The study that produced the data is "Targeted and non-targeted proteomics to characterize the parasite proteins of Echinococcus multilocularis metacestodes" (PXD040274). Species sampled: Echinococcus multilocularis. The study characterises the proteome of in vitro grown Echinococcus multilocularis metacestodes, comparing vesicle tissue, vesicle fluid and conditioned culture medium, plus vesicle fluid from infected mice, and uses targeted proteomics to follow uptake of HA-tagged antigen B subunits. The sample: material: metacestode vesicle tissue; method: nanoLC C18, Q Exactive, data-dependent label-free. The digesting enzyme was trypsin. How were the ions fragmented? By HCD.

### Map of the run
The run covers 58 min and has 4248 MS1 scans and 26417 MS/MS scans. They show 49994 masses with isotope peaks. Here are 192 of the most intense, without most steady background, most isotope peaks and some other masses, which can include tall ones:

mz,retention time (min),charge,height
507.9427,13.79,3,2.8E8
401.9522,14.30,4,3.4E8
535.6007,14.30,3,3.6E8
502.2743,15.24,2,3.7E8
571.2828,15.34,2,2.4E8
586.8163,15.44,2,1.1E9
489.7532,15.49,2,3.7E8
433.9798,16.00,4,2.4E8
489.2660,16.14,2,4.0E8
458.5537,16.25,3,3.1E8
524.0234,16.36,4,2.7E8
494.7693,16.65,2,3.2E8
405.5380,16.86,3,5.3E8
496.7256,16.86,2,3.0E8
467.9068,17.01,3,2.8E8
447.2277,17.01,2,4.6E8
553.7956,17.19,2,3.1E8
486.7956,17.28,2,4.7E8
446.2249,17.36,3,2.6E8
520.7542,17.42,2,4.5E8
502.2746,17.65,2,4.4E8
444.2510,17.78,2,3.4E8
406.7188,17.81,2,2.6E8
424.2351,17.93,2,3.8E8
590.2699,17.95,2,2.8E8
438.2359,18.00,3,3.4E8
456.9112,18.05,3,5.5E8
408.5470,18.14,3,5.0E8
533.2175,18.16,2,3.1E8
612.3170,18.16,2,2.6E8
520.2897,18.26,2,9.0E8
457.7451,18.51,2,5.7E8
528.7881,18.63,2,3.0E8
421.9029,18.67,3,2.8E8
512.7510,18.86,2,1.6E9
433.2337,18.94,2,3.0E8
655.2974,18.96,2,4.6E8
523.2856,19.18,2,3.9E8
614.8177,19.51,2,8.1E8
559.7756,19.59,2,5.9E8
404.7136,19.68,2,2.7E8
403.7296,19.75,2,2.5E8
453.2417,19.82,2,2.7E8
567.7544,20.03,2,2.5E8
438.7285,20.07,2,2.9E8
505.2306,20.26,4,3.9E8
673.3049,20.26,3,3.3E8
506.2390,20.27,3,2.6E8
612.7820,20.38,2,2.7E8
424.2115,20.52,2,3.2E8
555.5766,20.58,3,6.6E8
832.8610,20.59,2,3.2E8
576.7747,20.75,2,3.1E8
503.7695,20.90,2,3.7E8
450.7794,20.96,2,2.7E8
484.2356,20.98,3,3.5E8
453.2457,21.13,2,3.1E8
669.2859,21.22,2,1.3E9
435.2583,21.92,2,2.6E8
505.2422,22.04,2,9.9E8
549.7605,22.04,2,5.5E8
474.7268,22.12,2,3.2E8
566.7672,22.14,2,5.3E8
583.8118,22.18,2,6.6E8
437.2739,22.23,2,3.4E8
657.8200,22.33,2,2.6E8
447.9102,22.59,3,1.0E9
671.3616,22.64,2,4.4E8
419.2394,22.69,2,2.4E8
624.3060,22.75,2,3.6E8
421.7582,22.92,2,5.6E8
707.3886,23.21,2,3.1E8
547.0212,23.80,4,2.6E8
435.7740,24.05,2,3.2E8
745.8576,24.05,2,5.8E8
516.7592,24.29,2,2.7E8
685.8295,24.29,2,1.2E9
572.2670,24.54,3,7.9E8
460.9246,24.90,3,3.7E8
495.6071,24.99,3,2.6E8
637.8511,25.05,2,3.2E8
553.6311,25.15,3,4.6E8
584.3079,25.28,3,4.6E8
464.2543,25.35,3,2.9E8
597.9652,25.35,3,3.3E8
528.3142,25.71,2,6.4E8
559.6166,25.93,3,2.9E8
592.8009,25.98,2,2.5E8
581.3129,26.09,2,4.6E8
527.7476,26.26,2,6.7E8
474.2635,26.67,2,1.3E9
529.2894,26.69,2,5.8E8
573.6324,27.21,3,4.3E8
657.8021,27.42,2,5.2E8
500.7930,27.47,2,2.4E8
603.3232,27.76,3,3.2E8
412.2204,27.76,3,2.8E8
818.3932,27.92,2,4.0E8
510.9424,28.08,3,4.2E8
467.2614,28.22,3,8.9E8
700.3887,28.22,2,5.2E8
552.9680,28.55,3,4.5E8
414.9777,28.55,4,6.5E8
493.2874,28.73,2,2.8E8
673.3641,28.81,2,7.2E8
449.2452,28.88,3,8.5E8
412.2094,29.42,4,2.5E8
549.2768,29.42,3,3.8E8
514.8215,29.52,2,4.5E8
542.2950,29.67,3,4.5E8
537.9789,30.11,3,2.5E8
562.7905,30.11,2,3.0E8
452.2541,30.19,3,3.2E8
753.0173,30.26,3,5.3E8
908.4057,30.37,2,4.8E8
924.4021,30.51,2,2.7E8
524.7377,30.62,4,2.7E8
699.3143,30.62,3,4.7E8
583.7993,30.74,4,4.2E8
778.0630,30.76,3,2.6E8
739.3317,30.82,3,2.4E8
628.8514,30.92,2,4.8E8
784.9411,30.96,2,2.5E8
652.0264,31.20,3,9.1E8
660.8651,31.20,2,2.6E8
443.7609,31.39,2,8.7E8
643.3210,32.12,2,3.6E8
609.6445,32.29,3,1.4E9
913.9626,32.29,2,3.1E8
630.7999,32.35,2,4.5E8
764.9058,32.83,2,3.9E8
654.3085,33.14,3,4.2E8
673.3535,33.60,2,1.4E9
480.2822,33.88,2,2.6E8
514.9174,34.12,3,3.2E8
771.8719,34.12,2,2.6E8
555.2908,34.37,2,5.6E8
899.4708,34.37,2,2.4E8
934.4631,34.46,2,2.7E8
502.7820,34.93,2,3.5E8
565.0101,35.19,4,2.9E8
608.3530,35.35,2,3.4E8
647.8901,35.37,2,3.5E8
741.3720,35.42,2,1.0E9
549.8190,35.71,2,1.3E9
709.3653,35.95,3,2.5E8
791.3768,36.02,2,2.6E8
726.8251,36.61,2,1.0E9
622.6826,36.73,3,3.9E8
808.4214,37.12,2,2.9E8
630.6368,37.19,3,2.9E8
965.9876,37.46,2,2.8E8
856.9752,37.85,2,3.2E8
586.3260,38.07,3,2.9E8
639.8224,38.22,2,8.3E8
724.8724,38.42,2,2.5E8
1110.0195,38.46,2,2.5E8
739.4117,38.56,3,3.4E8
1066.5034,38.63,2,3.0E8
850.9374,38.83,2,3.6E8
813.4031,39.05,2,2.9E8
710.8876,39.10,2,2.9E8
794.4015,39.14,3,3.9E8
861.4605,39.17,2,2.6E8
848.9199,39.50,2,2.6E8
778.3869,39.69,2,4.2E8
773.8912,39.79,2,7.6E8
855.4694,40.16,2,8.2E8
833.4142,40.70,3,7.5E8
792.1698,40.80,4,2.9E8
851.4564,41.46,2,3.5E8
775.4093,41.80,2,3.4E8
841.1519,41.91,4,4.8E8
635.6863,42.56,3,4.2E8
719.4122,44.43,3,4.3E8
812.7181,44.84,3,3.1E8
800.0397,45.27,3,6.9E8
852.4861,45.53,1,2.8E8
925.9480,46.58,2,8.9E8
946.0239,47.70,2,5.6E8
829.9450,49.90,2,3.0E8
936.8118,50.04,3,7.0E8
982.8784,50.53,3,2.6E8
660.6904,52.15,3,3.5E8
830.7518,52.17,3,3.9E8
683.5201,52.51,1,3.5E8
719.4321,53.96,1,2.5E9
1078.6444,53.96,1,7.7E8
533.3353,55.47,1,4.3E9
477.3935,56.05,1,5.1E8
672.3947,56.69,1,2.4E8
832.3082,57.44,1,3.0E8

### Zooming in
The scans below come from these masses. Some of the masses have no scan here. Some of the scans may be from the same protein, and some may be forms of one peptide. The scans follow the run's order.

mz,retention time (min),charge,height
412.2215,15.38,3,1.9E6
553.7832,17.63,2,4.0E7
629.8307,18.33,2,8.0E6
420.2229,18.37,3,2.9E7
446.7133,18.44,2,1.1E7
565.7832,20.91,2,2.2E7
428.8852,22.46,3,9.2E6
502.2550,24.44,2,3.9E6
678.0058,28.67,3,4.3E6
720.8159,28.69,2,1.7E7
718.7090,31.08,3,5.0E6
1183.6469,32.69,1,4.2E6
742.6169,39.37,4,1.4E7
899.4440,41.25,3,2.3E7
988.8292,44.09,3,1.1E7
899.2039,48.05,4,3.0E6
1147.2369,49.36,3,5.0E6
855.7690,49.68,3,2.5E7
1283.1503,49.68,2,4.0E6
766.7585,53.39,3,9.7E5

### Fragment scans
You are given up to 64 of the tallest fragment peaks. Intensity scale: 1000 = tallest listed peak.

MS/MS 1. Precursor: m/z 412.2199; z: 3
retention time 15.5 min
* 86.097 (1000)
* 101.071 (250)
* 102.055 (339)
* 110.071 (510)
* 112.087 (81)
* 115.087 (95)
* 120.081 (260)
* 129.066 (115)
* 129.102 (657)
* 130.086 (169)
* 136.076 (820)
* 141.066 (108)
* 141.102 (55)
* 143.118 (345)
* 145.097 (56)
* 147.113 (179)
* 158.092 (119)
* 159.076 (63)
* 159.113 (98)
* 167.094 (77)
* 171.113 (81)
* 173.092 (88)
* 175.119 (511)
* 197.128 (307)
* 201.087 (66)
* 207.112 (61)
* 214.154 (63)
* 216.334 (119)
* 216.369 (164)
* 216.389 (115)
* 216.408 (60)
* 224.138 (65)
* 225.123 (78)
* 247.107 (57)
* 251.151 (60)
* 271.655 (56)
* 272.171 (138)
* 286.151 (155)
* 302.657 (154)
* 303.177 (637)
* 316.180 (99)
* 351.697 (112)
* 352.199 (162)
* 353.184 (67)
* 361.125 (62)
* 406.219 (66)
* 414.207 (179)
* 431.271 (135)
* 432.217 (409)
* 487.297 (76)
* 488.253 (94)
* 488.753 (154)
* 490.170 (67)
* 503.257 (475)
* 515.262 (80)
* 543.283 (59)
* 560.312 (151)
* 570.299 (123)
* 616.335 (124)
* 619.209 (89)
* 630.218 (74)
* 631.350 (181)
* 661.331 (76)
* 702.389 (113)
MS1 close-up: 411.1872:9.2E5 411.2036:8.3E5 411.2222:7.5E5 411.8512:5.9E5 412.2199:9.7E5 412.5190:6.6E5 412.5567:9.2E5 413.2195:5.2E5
Annotated peaks:
y1 +K: 147.113
y3 +QR: 431.271
y4 +E: 560.312
y5 +A: 631.350
y5++: 316.180
y6 +A: 702.389
y6++: 351.697
y1-H2O: 129.102
y1-NH3: 130.086
y4-NH3: 543.283
y4-H2O++: 271.655
y8-H2O++: 488.253
b2-H2O: 224.138
b2-NH3: 225.123
b3-H2O: 352.199
b3-NH3: 353.184
b4-H2O: 515.262
a1: 101.071
a2: 214.154
parent-H2O+++: 406.219
internal EQR: 414.207
L/I immonium: 86.097
E immonium: 102.055
R-NH3 immonium: 112.087
Y immonium: 136.076
Best match: QLQYAAEQRK - good

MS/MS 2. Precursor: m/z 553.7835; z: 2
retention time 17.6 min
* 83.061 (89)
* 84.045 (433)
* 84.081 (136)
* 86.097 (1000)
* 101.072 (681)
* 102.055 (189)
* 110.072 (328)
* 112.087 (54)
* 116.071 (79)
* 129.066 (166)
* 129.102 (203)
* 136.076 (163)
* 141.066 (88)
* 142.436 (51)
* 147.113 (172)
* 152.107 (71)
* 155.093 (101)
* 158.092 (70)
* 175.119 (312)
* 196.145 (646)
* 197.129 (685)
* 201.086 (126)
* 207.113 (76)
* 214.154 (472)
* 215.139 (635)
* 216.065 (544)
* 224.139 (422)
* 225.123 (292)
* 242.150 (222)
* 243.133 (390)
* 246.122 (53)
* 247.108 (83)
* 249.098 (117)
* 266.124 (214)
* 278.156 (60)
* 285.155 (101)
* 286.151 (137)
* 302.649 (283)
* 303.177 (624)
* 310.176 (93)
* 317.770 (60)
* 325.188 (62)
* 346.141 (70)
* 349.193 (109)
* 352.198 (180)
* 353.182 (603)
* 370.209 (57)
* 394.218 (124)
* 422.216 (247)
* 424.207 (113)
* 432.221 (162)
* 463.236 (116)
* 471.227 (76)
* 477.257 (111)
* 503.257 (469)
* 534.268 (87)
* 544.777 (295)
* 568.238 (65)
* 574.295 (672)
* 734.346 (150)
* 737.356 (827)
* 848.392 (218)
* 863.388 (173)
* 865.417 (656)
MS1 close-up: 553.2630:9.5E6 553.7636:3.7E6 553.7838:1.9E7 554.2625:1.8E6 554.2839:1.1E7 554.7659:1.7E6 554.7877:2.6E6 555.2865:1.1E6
Compared with scan 1, this peptide measures about 128.09 Da lighter. Moved by the same mass: that scan's y3 to 303.177 (y2 here), y4 to 432.221 (y3 here), y5 to 503.257 (y4 here), y6 to 574.295 (y5 here).
Annotated peaks:
y1 +R: 175.119
y2 +Q: 303.177
y3 +E: 432.221
y4 +A: 503.257
y5 +A: 574.295
y6 +Y: 737.356
y7 +Q: 865.417
b2 +QL: 242.150
b3 +Q: 370.209
y1-NH3: 158.092
y2-NH3: 286.151
y7-NH3: 848.392
y7-H2O++: 424.207
b2-H2O: 224.139
b2-NH3: 225.123
b3-H2O: 352.198
b3-NH3: 353.182
a1: 101.072
a2: 214.154
parent-H2O++: 544.777
internal AE: 201.086
E-H2O immonium: 84.045
L/I immonium: 86.097
E immonium: 102.055
R-NH3 immonium: 112.087
Y immonium: 136.076
Best match: QLQYAAEQR - firm
Further peaks fit a co-eluting peptide: LEEAEANAMK (2+), giving y1 147.113, b2 243.133, y2 278.156, y3 349.193, y4 463.236, y5 534.268, y7 734.346, y8 863.388

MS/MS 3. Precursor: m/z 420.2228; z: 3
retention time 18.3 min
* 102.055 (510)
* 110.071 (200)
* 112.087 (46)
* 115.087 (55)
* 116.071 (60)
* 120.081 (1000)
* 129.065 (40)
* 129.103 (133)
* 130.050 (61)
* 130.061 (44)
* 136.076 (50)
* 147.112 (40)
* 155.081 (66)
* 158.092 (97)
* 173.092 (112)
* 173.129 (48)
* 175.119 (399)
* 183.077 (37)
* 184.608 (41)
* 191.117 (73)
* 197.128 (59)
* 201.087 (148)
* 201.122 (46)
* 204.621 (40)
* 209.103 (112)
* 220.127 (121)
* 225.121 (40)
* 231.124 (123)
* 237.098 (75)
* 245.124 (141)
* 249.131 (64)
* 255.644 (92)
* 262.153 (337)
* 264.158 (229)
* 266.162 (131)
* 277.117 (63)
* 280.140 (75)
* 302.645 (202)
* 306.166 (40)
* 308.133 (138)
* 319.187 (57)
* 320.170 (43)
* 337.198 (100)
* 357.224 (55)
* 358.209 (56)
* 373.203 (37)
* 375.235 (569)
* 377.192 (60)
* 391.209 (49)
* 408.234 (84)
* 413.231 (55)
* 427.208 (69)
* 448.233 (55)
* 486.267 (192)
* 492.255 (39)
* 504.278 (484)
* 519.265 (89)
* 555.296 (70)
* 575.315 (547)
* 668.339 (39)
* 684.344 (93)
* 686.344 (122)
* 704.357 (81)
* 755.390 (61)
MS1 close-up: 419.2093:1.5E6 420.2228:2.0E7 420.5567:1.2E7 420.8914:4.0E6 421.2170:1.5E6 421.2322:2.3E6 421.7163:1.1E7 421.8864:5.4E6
Annotated peaks:
y1 +R: 175.119
y2 +S: 262.153
y3 +L: 375.235
y4 +E: 504.278
y5 +A: 575.315
y6 +E: 704.357
b2 +KH: 266.162
b3 +A: 337.198
b4 +A: 408.234
b4++: 204.621
b5 +F: 555.296
b6 +E: 684.344
b7 +A: 755.390
y1-NH3: 158.092
y2-NH3: 245.124
y3-H2O: 357.224
y3-NH3: 358.209
y4-H2O: 486.267
y6-H2O: 686.344
b2-NH3: 249.131
b3-H2O: 319.187
b3-NH3: 320.170
b4-NH3: 391.209
internal EA-CO: 173.092
internal LS-CO: 173.129
internal EA-H2O: 183.077
internal EA: 201.087
internal LS: 201.122
internal HA: 209.103
internal FE: 277.117
internal HAA: 280.140
internal HAAF: 427.208
E immonium: 102.055
H immonium: 110.071
R-NH3 immonium: 112.087
F immonium: 120.081
Best match: KHAAFEAELSR - firm

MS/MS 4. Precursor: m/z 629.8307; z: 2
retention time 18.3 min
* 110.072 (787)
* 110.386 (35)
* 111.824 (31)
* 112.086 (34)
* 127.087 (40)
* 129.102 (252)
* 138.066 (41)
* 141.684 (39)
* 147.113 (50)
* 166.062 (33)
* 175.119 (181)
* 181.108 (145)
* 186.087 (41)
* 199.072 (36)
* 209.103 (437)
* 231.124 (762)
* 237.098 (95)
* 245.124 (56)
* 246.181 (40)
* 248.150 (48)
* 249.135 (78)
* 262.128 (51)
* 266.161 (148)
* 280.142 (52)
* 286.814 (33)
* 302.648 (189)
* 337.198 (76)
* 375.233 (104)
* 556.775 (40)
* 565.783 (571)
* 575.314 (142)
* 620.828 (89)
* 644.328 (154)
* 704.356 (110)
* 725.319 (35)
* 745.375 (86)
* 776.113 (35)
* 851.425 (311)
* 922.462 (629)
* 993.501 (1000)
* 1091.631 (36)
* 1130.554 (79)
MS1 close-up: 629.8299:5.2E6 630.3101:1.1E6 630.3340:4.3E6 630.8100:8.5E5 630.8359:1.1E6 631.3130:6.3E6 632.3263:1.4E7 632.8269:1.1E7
Same neutral mass as scan 3, at another charge and at about the same time. Shared peaks include that scan's b2, b3, y1, y3, y5 and y6.
Annotated peaks:
y1 +R: 175.119
y3 +LS: 375.233
y5 +AE: 575.314
y6 +E: 704.356
y7 +F: 851.425
y8 +A: 922.462
y9 +A: 993.501
y10 +H: 1130.554
y10++: 565.783
b2 +KH: 266.161
b3 +A: 337.198
y2-NH3: 245.124
y10-H2O++: 556.775
b2-H2O: 248.150
b2-NH3: 249.135
parent-H2O++: 620.828
internal HA-CO: 181.108
internal HA: 209.103
internal HAA: 280.142
H immonium: 110.072
R-NH3 immonium: 112.086
Best match: KHAAFEAELSR - firm

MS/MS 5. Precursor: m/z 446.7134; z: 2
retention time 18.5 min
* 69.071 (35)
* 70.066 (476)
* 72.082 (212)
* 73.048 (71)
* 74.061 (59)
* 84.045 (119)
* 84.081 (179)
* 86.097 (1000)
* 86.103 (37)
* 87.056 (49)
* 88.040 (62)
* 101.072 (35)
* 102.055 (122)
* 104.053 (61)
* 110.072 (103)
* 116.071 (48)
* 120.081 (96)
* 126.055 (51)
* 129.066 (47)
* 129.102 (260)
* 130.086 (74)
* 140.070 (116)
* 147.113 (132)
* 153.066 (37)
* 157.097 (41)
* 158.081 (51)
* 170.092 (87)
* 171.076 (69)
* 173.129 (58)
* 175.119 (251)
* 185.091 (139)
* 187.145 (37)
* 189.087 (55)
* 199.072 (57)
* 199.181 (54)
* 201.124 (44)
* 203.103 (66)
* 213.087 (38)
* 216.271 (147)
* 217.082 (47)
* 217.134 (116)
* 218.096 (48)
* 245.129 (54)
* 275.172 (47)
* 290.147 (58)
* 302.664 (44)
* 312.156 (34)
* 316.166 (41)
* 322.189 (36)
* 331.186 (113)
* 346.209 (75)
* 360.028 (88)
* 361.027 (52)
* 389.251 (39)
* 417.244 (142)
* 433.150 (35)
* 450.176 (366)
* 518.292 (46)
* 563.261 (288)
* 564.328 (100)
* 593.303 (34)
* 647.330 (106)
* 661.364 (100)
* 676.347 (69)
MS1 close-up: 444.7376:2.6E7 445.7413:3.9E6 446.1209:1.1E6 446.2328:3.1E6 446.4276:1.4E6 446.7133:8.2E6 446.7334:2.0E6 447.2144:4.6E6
Annotated peaks:
y1 +R: 175.119
y2 +D: 290.147
y3 +C[Carbamidomethyl]: 450.176
y4 +I: 563.261
y5 +I: 676.347
b2 +ES: 217.082
y3-NH3: 433.150
b2-H2O: 199.072
b3-H2O: 312.156
a1: 102.055
a2: 189.087
E-H2O immonium: 84.045
L/I immonium: 86.097
D immonium: 88.040
Best match: ESIIC[Carbamidomethyl]DR - firm

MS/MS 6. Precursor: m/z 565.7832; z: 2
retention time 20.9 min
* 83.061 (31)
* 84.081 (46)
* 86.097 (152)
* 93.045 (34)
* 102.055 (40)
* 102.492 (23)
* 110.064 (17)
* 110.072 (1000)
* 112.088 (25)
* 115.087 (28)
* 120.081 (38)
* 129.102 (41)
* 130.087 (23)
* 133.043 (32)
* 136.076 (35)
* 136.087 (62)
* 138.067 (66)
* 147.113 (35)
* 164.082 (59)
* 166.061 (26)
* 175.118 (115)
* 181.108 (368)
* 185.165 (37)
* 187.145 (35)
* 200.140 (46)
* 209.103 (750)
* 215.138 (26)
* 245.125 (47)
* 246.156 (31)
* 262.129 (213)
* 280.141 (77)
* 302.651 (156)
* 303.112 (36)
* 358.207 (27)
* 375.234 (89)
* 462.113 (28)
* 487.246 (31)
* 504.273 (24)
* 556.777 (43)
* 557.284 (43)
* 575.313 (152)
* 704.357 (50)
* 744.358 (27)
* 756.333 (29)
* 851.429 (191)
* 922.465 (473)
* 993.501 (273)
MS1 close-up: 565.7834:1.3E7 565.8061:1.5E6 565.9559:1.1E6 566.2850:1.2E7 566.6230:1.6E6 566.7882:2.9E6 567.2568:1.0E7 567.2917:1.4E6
Relative to scan 3, the neutral mass is about 128.09 Da lighter. Recurring here: scan 3's y1, y3, y4, y5 and y6. Moved by the same mass: that scan's b3 to 209.103 (b2 here), b4 to 280.141 (b3 here).
Annotated peaks:
y1 +R: 175.118
y3 +LS: 375.234
y4 +E: 504.273
y5 +A: 575.313
y6 +E: 704.357
y7 +F: 851.429
y8 +A: 922.465
y9 +A: 993.501
b2 +HA: 209.103
b3 +A: 280.141
b7: 756.333
y2-NH3: 245.125
y3-NH3: 358.207
y4-NH3: 487.246
b3-H2O: 262.129
a2: 181.108
parent-H2O++: 556.777
L/I immonium: 86.097
E immonium: 102.055
H immonium: 110.072
R-NH3 immonium: 112.088
F immonium: 120.081
Best match: HAAFEAELSR - firm

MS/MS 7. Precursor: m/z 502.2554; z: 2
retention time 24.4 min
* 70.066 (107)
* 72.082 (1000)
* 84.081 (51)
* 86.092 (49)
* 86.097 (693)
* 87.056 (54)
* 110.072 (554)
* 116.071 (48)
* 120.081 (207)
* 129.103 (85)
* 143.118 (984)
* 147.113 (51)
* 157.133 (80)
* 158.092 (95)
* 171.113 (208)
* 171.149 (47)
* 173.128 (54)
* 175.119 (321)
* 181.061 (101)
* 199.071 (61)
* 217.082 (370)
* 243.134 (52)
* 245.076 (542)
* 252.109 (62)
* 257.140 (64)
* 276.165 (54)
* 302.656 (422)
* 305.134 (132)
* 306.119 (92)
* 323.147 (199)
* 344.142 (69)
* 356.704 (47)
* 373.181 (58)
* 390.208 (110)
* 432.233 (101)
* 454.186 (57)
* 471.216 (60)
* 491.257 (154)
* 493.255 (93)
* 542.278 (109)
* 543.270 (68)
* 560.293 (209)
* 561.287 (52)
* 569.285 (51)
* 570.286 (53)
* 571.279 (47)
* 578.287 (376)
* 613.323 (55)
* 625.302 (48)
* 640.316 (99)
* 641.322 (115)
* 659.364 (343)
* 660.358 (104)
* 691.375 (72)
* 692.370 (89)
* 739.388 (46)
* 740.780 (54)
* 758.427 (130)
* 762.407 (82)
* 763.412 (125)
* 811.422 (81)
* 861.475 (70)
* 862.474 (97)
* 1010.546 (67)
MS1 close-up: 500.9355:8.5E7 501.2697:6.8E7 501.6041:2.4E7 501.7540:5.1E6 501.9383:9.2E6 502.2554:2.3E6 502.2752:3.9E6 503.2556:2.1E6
Annotated peaks:
y1 +R: 175.119
y3 +AW: 432.233
y4 +Q: 560.293
y5 +V: 659.364
y6 +V: 758.427
b2 +DE: 245.076
b3 +V: 344.142
b5 +VQ: 571.279
y1-NH3: 158.092
y4-NH3: 543.270
a2: 217.082
V immonium: 72.082
Best match: DEVVQAWR picked at isotope +1 - firm

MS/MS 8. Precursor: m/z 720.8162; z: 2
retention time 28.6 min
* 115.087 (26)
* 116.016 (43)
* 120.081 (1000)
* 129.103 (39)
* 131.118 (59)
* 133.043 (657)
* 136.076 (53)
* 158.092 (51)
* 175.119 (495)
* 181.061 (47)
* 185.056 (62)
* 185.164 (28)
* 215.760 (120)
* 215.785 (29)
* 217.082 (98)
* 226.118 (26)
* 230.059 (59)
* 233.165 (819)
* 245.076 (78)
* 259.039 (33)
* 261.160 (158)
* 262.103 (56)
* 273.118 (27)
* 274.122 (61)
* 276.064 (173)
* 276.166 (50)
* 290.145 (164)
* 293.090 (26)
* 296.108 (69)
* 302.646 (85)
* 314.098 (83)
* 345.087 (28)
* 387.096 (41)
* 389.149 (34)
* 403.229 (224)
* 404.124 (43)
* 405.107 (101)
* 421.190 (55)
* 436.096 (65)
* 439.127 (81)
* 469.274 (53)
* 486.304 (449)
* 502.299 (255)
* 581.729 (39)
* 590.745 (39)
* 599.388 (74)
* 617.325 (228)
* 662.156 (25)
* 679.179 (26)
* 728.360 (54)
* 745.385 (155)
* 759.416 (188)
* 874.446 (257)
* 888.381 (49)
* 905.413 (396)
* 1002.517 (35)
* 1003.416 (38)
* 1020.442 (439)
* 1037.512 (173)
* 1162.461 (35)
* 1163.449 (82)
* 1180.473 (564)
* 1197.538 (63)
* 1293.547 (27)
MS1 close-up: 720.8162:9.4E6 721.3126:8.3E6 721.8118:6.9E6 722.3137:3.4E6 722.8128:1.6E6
Annotated peaks:
y1 +R: 175.119
y2 +D: 290.145
y3 +L: 403.229
y4 +V: 502.299
y5 +D: 617.325
y6 +Q: 745.385
y7 +C[Carbamidomethyl]: 905.413
y8 +D: 1020.442
y9 +C[Carbamidomethyl]: 1180.473
y9++: 590.745
y10 +L: 1293.547
b2 +FL: 261.160
b3 +C[Carbamidomethyl]: 421.190
y1-NH3: 158.092
y2-NH3: 273.118
y6-NH3: 728.360
y7-NH3: 888.381
y8-NH3: 1003.416
y9-H2O: 1162.461
y9-NH3: 1163.449
y9-H2O++: 581.729
a2: 233.165
internal LC[Carbamidomethyl]: 274.122
internal C[Carbamidomethyl]D: 276.064
internal LC[Carbamidomethyl]D: 389.149
internal DC[Carbamidomethyl]Q: 404.124
internal C[Carbamidomethyl]DC[Carbamidomethyl]: 436.096
F immonium: 120.081
C(cam) immonium: 133.043
Best match: FLC[Carbamidomethyl]DC[Carbamidomethyl]QDVLDR - firm
Further peaks fit a co-eluting peptide: DEC[Carbamidomethyl]YDC[Carbamidomethyl]IPITR (2+), giving b2 245.076, y2 276.166, b3 405.107, y4 486.304, y5 599.388, y6 759.416, y7 874.446, y8 1037.512, y9 1197.538

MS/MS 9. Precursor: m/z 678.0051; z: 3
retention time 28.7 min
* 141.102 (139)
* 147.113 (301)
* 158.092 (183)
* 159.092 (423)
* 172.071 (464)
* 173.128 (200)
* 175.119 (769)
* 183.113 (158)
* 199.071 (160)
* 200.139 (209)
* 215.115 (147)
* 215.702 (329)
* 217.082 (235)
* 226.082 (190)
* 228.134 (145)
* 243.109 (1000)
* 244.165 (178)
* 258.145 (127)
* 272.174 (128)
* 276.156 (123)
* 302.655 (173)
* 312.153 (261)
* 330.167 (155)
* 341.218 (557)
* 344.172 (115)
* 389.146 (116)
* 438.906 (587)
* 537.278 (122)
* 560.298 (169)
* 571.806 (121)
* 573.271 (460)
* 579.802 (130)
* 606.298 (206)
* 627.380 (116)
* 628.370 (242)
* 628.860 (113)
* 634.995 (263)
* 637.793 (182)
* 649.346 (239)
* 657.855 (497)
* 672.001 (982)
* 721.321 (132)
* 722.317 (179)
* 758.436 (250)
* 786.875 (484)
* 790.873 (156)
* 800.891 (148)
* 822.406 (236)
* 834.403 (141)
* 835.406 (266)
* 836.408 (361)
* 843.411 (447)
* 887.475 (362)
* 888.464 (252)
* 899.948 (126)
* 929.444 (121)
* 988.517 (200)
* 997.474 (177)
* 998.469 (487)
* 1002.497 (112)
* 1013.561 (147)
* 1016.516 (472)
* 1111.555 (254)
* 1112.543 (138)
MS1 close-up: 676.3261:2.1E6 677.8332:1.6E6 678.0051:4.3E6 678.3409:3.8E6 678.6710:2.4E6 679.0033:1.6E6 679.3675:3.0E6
Annotated peaks:
y1 +R: 175.119
y4 +QAW: 560.298
y6 +VV: 758.436
y7 +E: 887.475
y8 +D: 1002.497
y9++ +R: 579.802
y10++ +R: 657.855
y15+++: 634.995
b2 +ES: 217.082
b3 +I: 330.167
b9++: 573.271
b10++ +E: 637.793
b13++ +VVQ: 800.891
b14++ +A: 836.408
b15++ +W: 929.444
y1-NH3: 158.092
y2-NH3: 344.172
y10-NH3++: 649.346
y12-NH3++: 786.875
y13-NH3++: 843.411
y14-NH3++: 899.948
b2-H2O: 199.071
b3-H2O: 312.153
parent-H2O+++: 672.001
internal VQ-CO: 200.139
internal VQ: 228.134
internal IC[Carbamidomethyl]D: 389.146
W immonium: 159.092
Best match: ESIIC[Carbamidomethyl]DRRDEVVQAWR - firm

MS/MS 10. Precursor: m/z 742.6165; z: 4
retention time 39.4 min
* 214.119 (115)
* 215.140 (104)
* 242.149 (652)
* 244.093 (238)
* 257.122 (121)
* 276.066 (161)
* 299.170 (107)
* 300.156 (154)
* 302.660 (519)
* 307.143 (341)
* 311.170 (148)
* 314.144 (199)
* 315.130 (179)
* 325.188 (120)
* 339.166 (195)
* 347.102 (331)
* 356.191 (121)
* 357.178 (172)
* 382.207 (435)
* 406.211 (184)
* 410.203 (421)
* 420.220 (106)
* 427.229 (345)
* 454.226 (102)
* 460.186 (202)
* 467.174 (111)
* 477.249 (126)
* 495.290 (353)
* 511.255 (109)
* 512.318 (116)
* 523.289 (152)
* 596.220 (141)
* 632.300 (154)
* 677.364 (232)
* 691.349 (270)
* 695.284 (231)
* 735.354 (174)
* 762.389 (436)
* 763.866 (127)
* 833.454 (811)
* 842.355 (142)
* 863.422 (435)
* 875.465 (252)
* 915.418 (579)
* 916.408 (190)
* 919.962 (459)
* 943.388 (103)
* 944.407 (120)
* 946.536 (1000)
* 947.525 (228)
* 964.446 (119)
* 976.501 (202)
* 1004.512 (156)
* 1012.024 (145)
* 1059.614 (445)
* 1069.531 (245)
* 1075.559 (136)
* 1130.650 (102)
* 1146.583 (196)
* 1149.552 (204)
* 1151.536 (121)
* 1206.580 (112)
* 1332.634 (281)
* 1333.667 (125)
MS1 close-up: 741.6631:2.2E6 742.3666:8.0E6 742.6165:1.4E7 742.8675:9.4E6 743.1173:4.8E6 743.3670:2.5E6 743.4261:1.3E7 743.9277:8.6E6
Annotated peaks:
y4++: 302.660
y5 +S: 691.349
y6 +A: 762.389
y7 +I: 875.465
y8 +E: 1004.512
y9 +A: 1075.559
y10 +A: 1146.583
y12 +GE: 1332.634
y13++ +H: 735.354
y14++ +G: 763.866
y16++ +AQ: 863.422
y17++ +I: 919.962
y18++ +L: 976.501
y19++ +A: 1012.024
y20++ +D: 1069.531
y21++ +C[Carbamidomethyl]: 1149.552
b3 +VAA: 242.149
b5 +AN: 427.229
b9: 944.407
b5-NH3: 410.203
internal AAA: 214.119
internal AAN: 257.122
internal DAL: 300.156
internal ANE: 315.130
internal NEL-H2O: 339.166
internal C[Carbamidomethyl]DA: 347.102
internal NEL: 357.178
internal LC[Carbamidomethyl]DA: 460.186
Best match: VAAANELC[Carbamidomethyl]DALIAQGHGEAAEIASWKDR picked at isotope +1 - firm

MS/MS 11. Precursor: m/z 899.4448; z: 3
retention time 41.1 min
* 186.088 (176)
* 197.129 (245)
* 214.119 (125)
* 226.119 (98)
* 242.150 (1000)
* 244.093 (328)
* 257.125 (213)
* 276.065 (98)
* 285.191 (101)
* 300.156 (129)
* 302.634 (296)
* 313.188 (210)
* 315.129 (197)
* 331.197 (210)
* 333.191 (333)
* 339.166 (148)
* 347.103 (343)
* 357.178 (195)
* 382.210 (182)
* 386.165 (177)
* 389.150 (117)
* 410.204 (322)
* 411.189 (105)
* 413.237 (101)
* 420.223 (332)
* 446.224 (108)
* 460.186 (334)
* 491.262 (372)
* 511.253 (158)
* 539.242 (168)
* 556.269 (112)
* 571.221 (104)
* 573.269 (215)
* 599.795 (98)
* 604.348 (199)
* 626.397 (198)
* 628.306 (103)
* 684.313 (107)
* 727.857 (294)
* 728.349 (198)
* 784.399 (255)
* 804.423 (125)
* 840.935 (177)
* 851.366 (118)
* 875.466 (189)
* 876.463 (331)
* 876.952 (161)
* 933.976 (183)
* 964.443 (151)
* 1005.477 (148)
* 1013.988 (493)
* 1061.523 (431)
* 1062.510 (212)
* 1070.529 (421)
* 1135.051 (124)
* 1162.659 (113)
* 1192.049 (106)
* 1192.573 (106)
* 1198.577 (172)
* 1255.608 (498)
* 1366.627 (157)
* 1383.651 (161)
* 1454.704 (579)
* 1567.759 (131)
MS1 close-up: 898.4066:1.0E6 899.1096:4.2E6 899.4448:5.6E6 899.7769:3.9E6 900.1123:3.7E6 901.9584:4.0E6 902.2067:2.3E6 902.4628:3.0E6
Annotated peaks:
y2 +WK: 333.191
y3 +S: 420.223
y4 +A: 491.262
y5 +I: 604.348
y7 +AE: 804.423
y8 +A: 875.466
y10 +GE: 1061.523
y11 +H: 1198.577
y11++: 599.795
y12 +G: 1255.608
y12++: 628.306
y13 +Q: 1383.651
y14 +A: 1454.704
y14++: 727.857
y15 +I: 1567.759
y15++: 784.399
y16++ +L: 840.935
y17++ +A: 876.463
y18++ +D: 933.976
y19++ +C[Carbamidomethyl]: 1013.988
y20++ +L: 1070.529
y21++ +E: 1135.051
y22++ +N: 1192.049
b3 +VAA: 242.150
b4 +A: 313.188
b6 +NE: 556.269
y13-NH3: 1366.627
y19-NH3++: 1005.477
b5-NH3: 410.204
b6-NH3: 539.242
a4: 285.191
internal AN: 186.088
internal AAA: 214.119
internal NE: 244.093
internal AAN: 257.125
internal C[Carbamidomethyl]D: 276.065
internal DAL: 300.156
internal ANE: 315.129
internal NEL-H2O: 339.166
internal C[Carbamidomethyl]DA: 347.103
internal NEL: 357.178
internal AANE: 386.165
internal LC[Carbamidomethyl]D: 389.150
internal DALI: 413.237
internal LC[Carbamidomethyl]DA: 460.186
Best match: VAAANELC[Carbamidomethyl]DALIAQGHGEAAEIASWK picked at isotope +1 - firm

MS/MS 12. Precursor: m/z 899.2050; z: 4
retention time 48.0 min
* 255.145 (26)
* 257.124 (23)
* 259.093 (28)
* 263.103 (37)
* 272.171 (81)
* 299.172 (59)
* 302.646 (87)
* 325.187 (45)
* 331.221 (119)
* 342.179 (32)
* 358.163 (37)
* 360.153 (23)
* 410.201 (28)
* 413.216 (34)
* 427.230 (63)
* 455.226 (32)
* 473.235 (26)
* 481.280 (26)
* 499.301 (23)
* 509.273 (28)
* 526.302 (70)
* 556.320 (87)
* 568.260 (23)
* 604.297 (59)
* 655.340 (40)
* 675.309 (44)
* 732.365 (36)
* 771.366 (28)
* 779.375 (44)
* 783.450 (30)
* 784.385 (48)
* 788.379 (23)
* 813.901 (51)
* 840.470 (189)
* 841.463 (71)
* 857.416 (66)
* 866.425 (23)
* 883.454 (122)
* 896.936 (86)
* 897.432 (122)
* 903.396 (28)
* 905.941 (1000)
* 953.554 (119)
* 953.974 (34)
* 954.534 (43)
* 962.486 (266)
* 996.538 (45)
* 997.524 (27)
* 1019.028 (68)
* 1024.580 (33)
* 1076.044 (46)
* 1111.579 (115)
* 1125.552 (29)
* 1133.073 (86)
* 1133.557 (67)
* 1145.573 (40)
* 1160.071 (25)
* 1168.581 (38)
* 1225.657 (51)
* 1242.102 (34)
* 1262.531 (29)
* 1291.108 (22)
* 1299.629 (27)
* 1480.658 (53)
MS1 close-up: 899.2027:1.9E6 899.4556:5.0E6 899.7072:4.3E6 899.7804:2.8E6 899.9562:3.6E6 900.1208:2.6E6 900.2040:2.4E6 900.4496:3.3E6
Annotated peaks:
y2 +RR: 331.221
y12++: 732.365
y13++ +Y: 813.901
y14++ +S: 857.416
y15++ +P: 905.941
y15+++: 604.297
y16++ +L: 962.486
y17++ +L: 1019.028
y18++ +N: 1076.044
y19++ +N: 1133.073
y20++ +A: 1168.581
y22++ +DF: 1299.629
b3 +LGQ: 299.172
b4 +Q: 427.230
b5 +V: 526.302
b6 +E: 655.340
b7 +E: 784.385
b8 +V: 883.454
b9 +I: 996.538
y15-H2O++: 896.936
y15-NH3++: 897.432
y16-NH3++: 953.974
y20-NH3++: 1160.071
b4-NH3: 410.201
b5-NH3: 509.273
b8-NH3: 866.425
internal QQ: 257.124
internal EE: 259.093
internal DF: 263.103
internal NNL: 342.179
internal VEE: 358.163
internal GQQV: 413.216
Best match: LGQQVEEVIDFANNLLPSYASEKESIIC[Carbamidomethyl]DRR - firm
Further peaks fit a co-eluting peptide: GTNSLWEDPDFPLNSAIGNIGNLPR (3+), giving y2 272.171, b4 360.153, b5 473.235, y4 499.301, y5 556.320, y7 783.450, y8 840.470, y9 953.554, b11 1262.531

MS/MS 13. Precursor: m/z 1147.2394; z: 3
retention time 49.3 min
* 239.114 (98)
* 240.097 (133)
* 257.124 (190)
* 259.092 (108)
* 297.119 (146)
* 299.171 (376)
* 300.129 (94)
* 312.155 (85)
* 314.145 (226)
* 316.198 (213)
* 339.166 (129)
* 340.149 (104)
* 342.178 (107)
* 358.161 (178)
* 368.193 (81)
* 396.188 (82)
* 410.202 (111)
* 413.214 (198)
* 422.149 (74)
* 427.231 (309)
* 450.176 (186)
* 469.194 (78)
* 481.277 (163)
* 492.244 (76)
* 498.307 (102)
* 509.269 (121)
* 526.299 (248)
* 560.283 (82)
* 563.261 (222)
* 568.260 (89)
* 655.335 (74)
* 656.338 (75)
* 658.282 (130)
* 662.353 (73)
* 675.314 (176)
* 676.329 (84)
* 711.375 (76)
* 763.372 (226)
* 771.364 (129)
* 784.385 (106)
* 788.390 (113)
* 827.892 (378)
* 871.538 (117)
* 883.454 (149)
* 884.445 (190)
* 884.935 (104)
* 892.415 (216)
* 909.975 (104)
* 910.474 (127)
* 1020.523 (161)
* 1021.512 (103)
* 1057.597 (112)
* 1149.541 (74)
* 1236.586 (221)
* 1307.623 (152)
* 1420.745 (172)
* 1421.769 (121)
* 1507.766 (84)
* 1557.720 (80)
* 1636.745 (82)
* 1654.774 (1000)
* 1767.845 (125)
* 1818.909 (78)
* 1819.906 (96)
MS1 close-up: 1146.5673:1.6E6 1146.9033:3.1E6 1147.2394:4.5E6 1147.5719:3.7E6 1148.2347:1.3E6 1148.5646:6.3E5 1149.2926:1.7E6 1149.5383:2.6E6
Annotated peaks:
y3 +C[Carbamidomethyl]DR: 450.176
y4 +I: 563.261
y6 +SI: 763.372
y7 +E: 892.415
y8 +K: 1020.523
y9 +E: 1149.541
y10 +S: 1236.586
y11 +A: 1307.623
y13 +SY: 1557.720
y14 +P: 1654.774
y14++: 827.892
y15 +L: 1767.845
b3 +LGQ: 299.171
b4 +Q: 427.231
b5 +V: 526.299
b6 +E: 655.335
b7 +E: 784.385
b8 +V: 883.454
y14-H2O: 1636.745
b4-NH3: 410.202
b5-NH3: 509.269
a5: 498.307
internal QQ: 257.124
internal EE: 259.092
internal ANN: 300.129
internal GQQ: 314.145
internal VEE-H2O: 340.149
internal NNL: 342.178
internal VEE: 358.161
internal GQQV: 413.214
b6 isotope: 656.338
Best match: LGQQVEEVIDFANNLLPSYASEKESIIC[Carbamidomethyl]DR picked at isotope +2 - good

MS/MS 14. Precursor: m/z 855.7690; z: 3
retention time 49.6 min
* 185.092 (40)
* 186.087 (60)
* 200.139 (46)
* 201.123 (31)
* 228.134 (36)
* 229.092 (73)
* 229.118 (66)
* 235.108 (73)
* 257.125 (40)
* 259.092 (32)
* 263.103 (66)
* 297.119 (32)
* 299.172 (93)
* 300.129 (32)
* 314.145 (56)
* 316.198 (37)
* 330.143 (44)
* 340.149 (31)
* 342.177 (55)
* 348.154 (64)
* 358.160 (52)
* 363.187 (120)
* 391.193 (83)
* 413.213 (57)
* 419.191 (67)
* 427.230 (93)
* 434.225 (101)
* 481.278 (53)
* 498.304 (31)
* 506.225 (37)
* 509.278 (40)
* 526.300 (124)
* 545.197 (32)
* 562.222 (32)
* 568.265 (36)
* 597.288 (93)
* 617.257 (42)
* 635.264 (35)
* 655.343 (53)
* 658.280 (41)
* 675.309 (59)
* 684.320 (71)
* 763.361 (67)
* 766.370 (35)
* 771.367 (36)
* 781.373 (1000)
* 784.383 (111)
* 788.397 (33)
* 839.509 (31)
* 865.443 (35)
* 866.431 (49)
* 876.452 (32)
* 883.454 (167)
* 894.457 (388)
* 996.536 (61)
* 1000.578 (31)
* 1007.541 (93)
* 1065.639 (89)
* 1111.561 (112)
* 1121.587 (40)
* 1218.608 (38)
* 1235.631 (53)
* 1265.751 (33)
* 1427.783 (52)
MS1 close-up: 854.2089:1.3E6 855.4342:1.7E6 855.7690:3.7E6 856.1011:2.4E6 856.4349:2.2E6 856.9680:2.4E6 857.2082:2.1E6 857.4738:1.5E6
Annotated peaks:
y3 +SEK: 363.187
y4 +A: 434.225
y5 +Y: 597.288
y6 +S: 684.320
y7 +P: 781.373
y7++: 391.193
y8 +L: 894.457
y9 +L: 1007.541
y10 +N: 1121.587
y11 +N: 1235.631
b3 +LGQ: 299.172
b4 +Q: 427.230
b5 +V: 526.300
b6 +E: 655.343
b7 +E: 784.383
b8 +V: 883.454
b9 +I: 996.536
b10 +D: 1111.561
y7-H2O: 763.361
y8-H2O: 876.452
y11-NH3: 1218.608
b7-H2O: 766.370
b8-H2O: 865.443
b8-NH3: 866.431
a5: 498.304
internal PS: 185.092
internal GQ: 186.087
internal QV-CO: 200.139
internal VE-CO: 201.123
internal QV: 228.134
internal NN: 229.092
internal VE: 229.118
internal YA: 235.108
internal QQ: 257.125
internal EE: 259.092
internal DF: 263.103
internal ANN: 300.129
internal GQQ: 314.145
internal PSY-H2O: 330.143
internal VEE-H2O: 340.149
internal NNL: 342.177
internal PSY: 348.154
internal VEE: 358.160
internal GQQV: 413.213
internal PSYA: 419.191
internal PSYAS: 506.225
internal PSYASE: 635.264
Best match: LGQQVEEVIDFANNLLPSYASEK picked at isotope +1 - firm

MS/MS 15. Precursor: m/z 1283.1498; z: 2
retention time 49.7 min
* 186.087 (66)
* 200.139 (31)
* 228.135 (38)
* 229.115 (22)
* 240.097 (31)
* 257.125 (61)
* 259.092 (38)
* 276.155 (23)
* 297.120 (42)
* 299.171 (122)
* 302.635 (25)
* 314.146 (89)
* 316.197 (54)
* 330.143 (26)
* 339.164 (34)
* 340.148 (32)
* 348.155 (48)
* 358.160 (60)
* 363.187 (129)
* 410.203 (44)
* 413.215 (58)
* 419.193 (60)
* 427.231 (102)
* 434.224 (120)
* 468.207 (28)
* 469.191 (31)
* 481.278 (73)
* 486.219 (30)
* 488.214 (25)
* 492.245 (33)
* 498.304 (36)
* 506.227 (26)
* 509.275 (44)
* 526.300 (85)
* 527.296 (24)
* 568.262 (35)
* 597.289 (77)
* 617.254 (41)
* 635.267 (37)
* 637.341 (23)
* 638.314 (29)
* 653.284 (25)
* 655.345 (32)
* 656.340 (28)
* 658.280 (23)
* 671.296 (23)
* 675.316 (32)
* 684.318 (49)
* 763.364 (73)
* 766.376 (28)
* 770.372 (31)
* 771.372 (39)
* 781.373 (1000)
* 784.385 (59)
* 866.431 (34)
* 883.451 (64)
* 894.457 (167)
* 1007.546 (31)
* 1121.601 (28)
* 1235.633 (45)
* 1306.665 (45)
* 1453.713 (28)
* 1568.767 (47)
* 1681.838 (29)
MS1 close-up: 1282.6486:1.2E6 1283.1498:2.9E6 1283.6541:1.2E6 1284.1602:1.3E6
Annotated peaks:
y2 +EK: 276.155
y3 +S: 363.187
y4 +A: 434.224
y5 +Y: 597.289
y6 +S: 684.318
y7 +P: 781.373
y8 +L: 894.457
y9 +L: 1007.546
y11 +NN: 1235.633
y12 +A: 1306.665
y14 +DF: 1568.767
y15 +I: 1681.838
b3 +LGQ: 299.171
b4 +Q: 427.231
b5 +V: 526.300
b6 +E: 655.345
b7 +E: 784.385
b8 +V: 883.451
y7-H2O: 763.364
b4-NH3: 410.203
b5-NH3: 509.275
b6-NH3: 638.314
b7-H2O: 766.376
b8-NH3: 866.431
a5: 498.304
internal GQ: 186.087
internal QV-CO: 200.139
internal QV: 228.135
internal QQ: 257.125
internal EE: 259.092
internal GQQ: 314.146
internal PSY-H2O: 330.143
internal VEE-H2O: 340.148
internal PSY: 348.155
internal VEE: 358.160
internal GQQV: 413.215
internal PSYA: 419.193
internal QVEE: 486.219
internal PSYAS: 506.227
internal PSYASE: 635.267
Best match: LGQQVEEVIDFANNLLPSYASEK picked at isotope +1 - firm

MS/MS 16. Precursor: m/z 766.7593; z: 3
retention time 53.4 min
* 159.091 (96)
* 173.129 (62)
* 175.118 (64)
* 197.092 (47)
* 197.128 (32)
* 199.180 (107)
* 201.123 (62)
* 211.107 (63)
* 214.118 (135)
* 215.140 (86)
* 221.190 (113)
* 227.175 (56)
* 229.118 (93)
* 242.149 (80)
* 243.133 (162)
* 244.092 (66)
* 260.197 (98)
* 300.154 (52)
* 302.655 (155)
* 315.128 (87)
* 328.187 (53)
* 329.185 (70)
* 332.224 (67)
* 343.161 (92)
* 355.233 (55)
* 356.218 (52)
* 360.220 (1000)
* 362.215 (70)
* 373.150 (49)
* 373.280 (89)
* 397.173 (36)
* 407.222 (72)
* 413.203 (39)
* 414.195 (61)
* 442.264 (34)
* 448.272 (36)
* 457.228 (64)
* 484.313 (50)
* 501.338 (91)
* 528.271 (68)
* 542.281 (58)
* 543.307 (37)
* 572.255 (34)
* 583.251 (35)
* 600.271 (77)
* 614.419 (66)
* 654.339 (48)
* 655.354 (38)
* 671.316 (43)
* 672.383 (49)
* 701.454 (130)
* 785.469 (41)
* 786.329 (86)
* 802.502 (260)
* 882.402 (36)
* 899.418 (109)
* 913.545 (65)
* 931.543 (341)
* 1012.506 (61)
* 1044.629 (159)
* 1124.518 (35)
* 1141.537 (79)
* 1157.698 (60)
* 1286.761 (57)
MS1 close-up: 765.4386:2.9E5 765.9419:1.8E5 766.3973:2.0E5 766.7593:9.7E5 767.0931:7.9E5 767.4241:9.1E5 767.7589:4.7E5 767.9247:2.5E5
Annotated peaks:
y2 +LK: 260.197
y3 +L: 373.280
y4 +Q: 501.338
y5 +I: 614.419
y6 +S: 701.454
y7 +T: 802.502
y8 +E: 931.543
y9 +I: 1044.629
y10 +L: 1157.698
y11 +E: 1286.761
b2 +VN: 214.118
b3 +E: 343.161
b4 +A: 414.195
b5 +W: 600.271
b6 +A: 671.316
b7 +D: 786.329
b8 +L: 899.418
b9 +L: 1012.506
b10 +E: 1141.537
y4-NH3: 484.313
y7-NH3: 785.469
y8-H2O: 913.545
b2-NH3: 197.092
b4-NH3: 397.173
b5-NH3: 583.251
b8-NH3: 882.402
b10-NH3: 1124.518
internal SI-CO: 173.129
internal LL-CO: 199.180
internal SI: 201.123
internal LE-CO: 215.140
internal LL: 227.175
internal DL: 229.118
internal IQ: 242.149
internal LE: 243.133
internal NE: 244.092
internal ADL: 300.154
internal NEA: 315.128
internal IQL: 355.233
internal LLE: 356.218
internal WAD: 373.150
internal SIQL: 442.264
W immonium: 159.091
Best match: VNEAWADLLELIETSIQLLK - firm

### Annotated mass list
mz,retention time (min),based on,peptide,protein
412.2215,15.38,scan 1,QLQYAAEQRK,Spectrin beta chain (A0A068YF82)
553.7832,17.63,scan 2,QLQYAAEQR,Spectrin beta chain (A0A068YF82)
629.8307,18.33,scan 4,KHAAFEAELSR,Spectrin beta chain (A0A068YF82)
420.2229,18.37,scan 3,KHAAFEAELSR,Spectrin beta chain (A0A068YF82)
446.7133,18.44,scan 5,ESIIC[Carbamidomethyl]DR,Spectrin beta chain (A0A068YF82)
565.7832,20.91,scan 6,HAAFEAELSR,Spectrin beta chain (A0A068YF82)
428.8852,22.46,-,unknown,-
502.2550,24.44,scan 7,DEVVQAWR picked at isotope +1,Spectrin beta chain (A0A068YF82)
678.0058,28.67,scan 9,ESIIC[Carbamidomethyl]DRRDEVVQAWR,Spectrin beta chain (A0A068YF82)
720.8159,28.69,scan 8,FLC[Carbamidomethyl]DC[Carbamidomethyl]QDVLDR,Spectrin beta chain (A0A068YF82)
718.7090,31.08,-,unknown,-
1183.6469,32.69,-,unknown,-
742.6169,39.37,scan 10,VAAANELC[Carbamidomethyl]DALIAQGHGEAAEIASWKDR picked at isotope +1,Spectrin beta chain (A0A068YF82)
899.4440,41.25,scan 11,VAAANELC[Carbamidomethyl]DALIAQGHGEAAEIASWK picked at isotope +1,Spectrin beta chain (A0A068YF82)
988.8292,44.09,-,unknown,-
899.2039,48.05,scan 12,LGQQVEEVIDFANNLLPSYASEKESIIC[Carbamidomethyl]DRR,Spectrin beta chain (A0A068YF82)
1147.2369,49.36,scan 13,LGQQVEEVIDFANNLLPSYASEKESIIC[Carbamidomethyl]DR picked at isotope +2,Spectrin beta chain (A0A068YF82)
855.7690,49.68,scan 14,LGQQVEEVIDFANNLLPSYASEK picked at isotope +1,Spectrin beta chain (A0A068YF82)
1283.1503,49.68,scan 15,LGQQVEEVIDFANNLLPSYASEK picked at isotope +1,Spectrin beta chain (A0A068YF82)
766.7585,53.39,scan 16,VNEAWADLLELIETSIQLLK,Spectrin beta chain (A0A068YF82)

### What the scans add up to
- Scans 1, 2, 3, 4, 5, 6, 7, 8, 9, 10, 11, 12, 13, 14, 15 and 16: 14 peptides of Spectrin beta chain (EmuJ_000849000, A0A068YF82). These scans cover residues 1752-1799, 1807-1817 and 1842-1901 of its 2332 residues.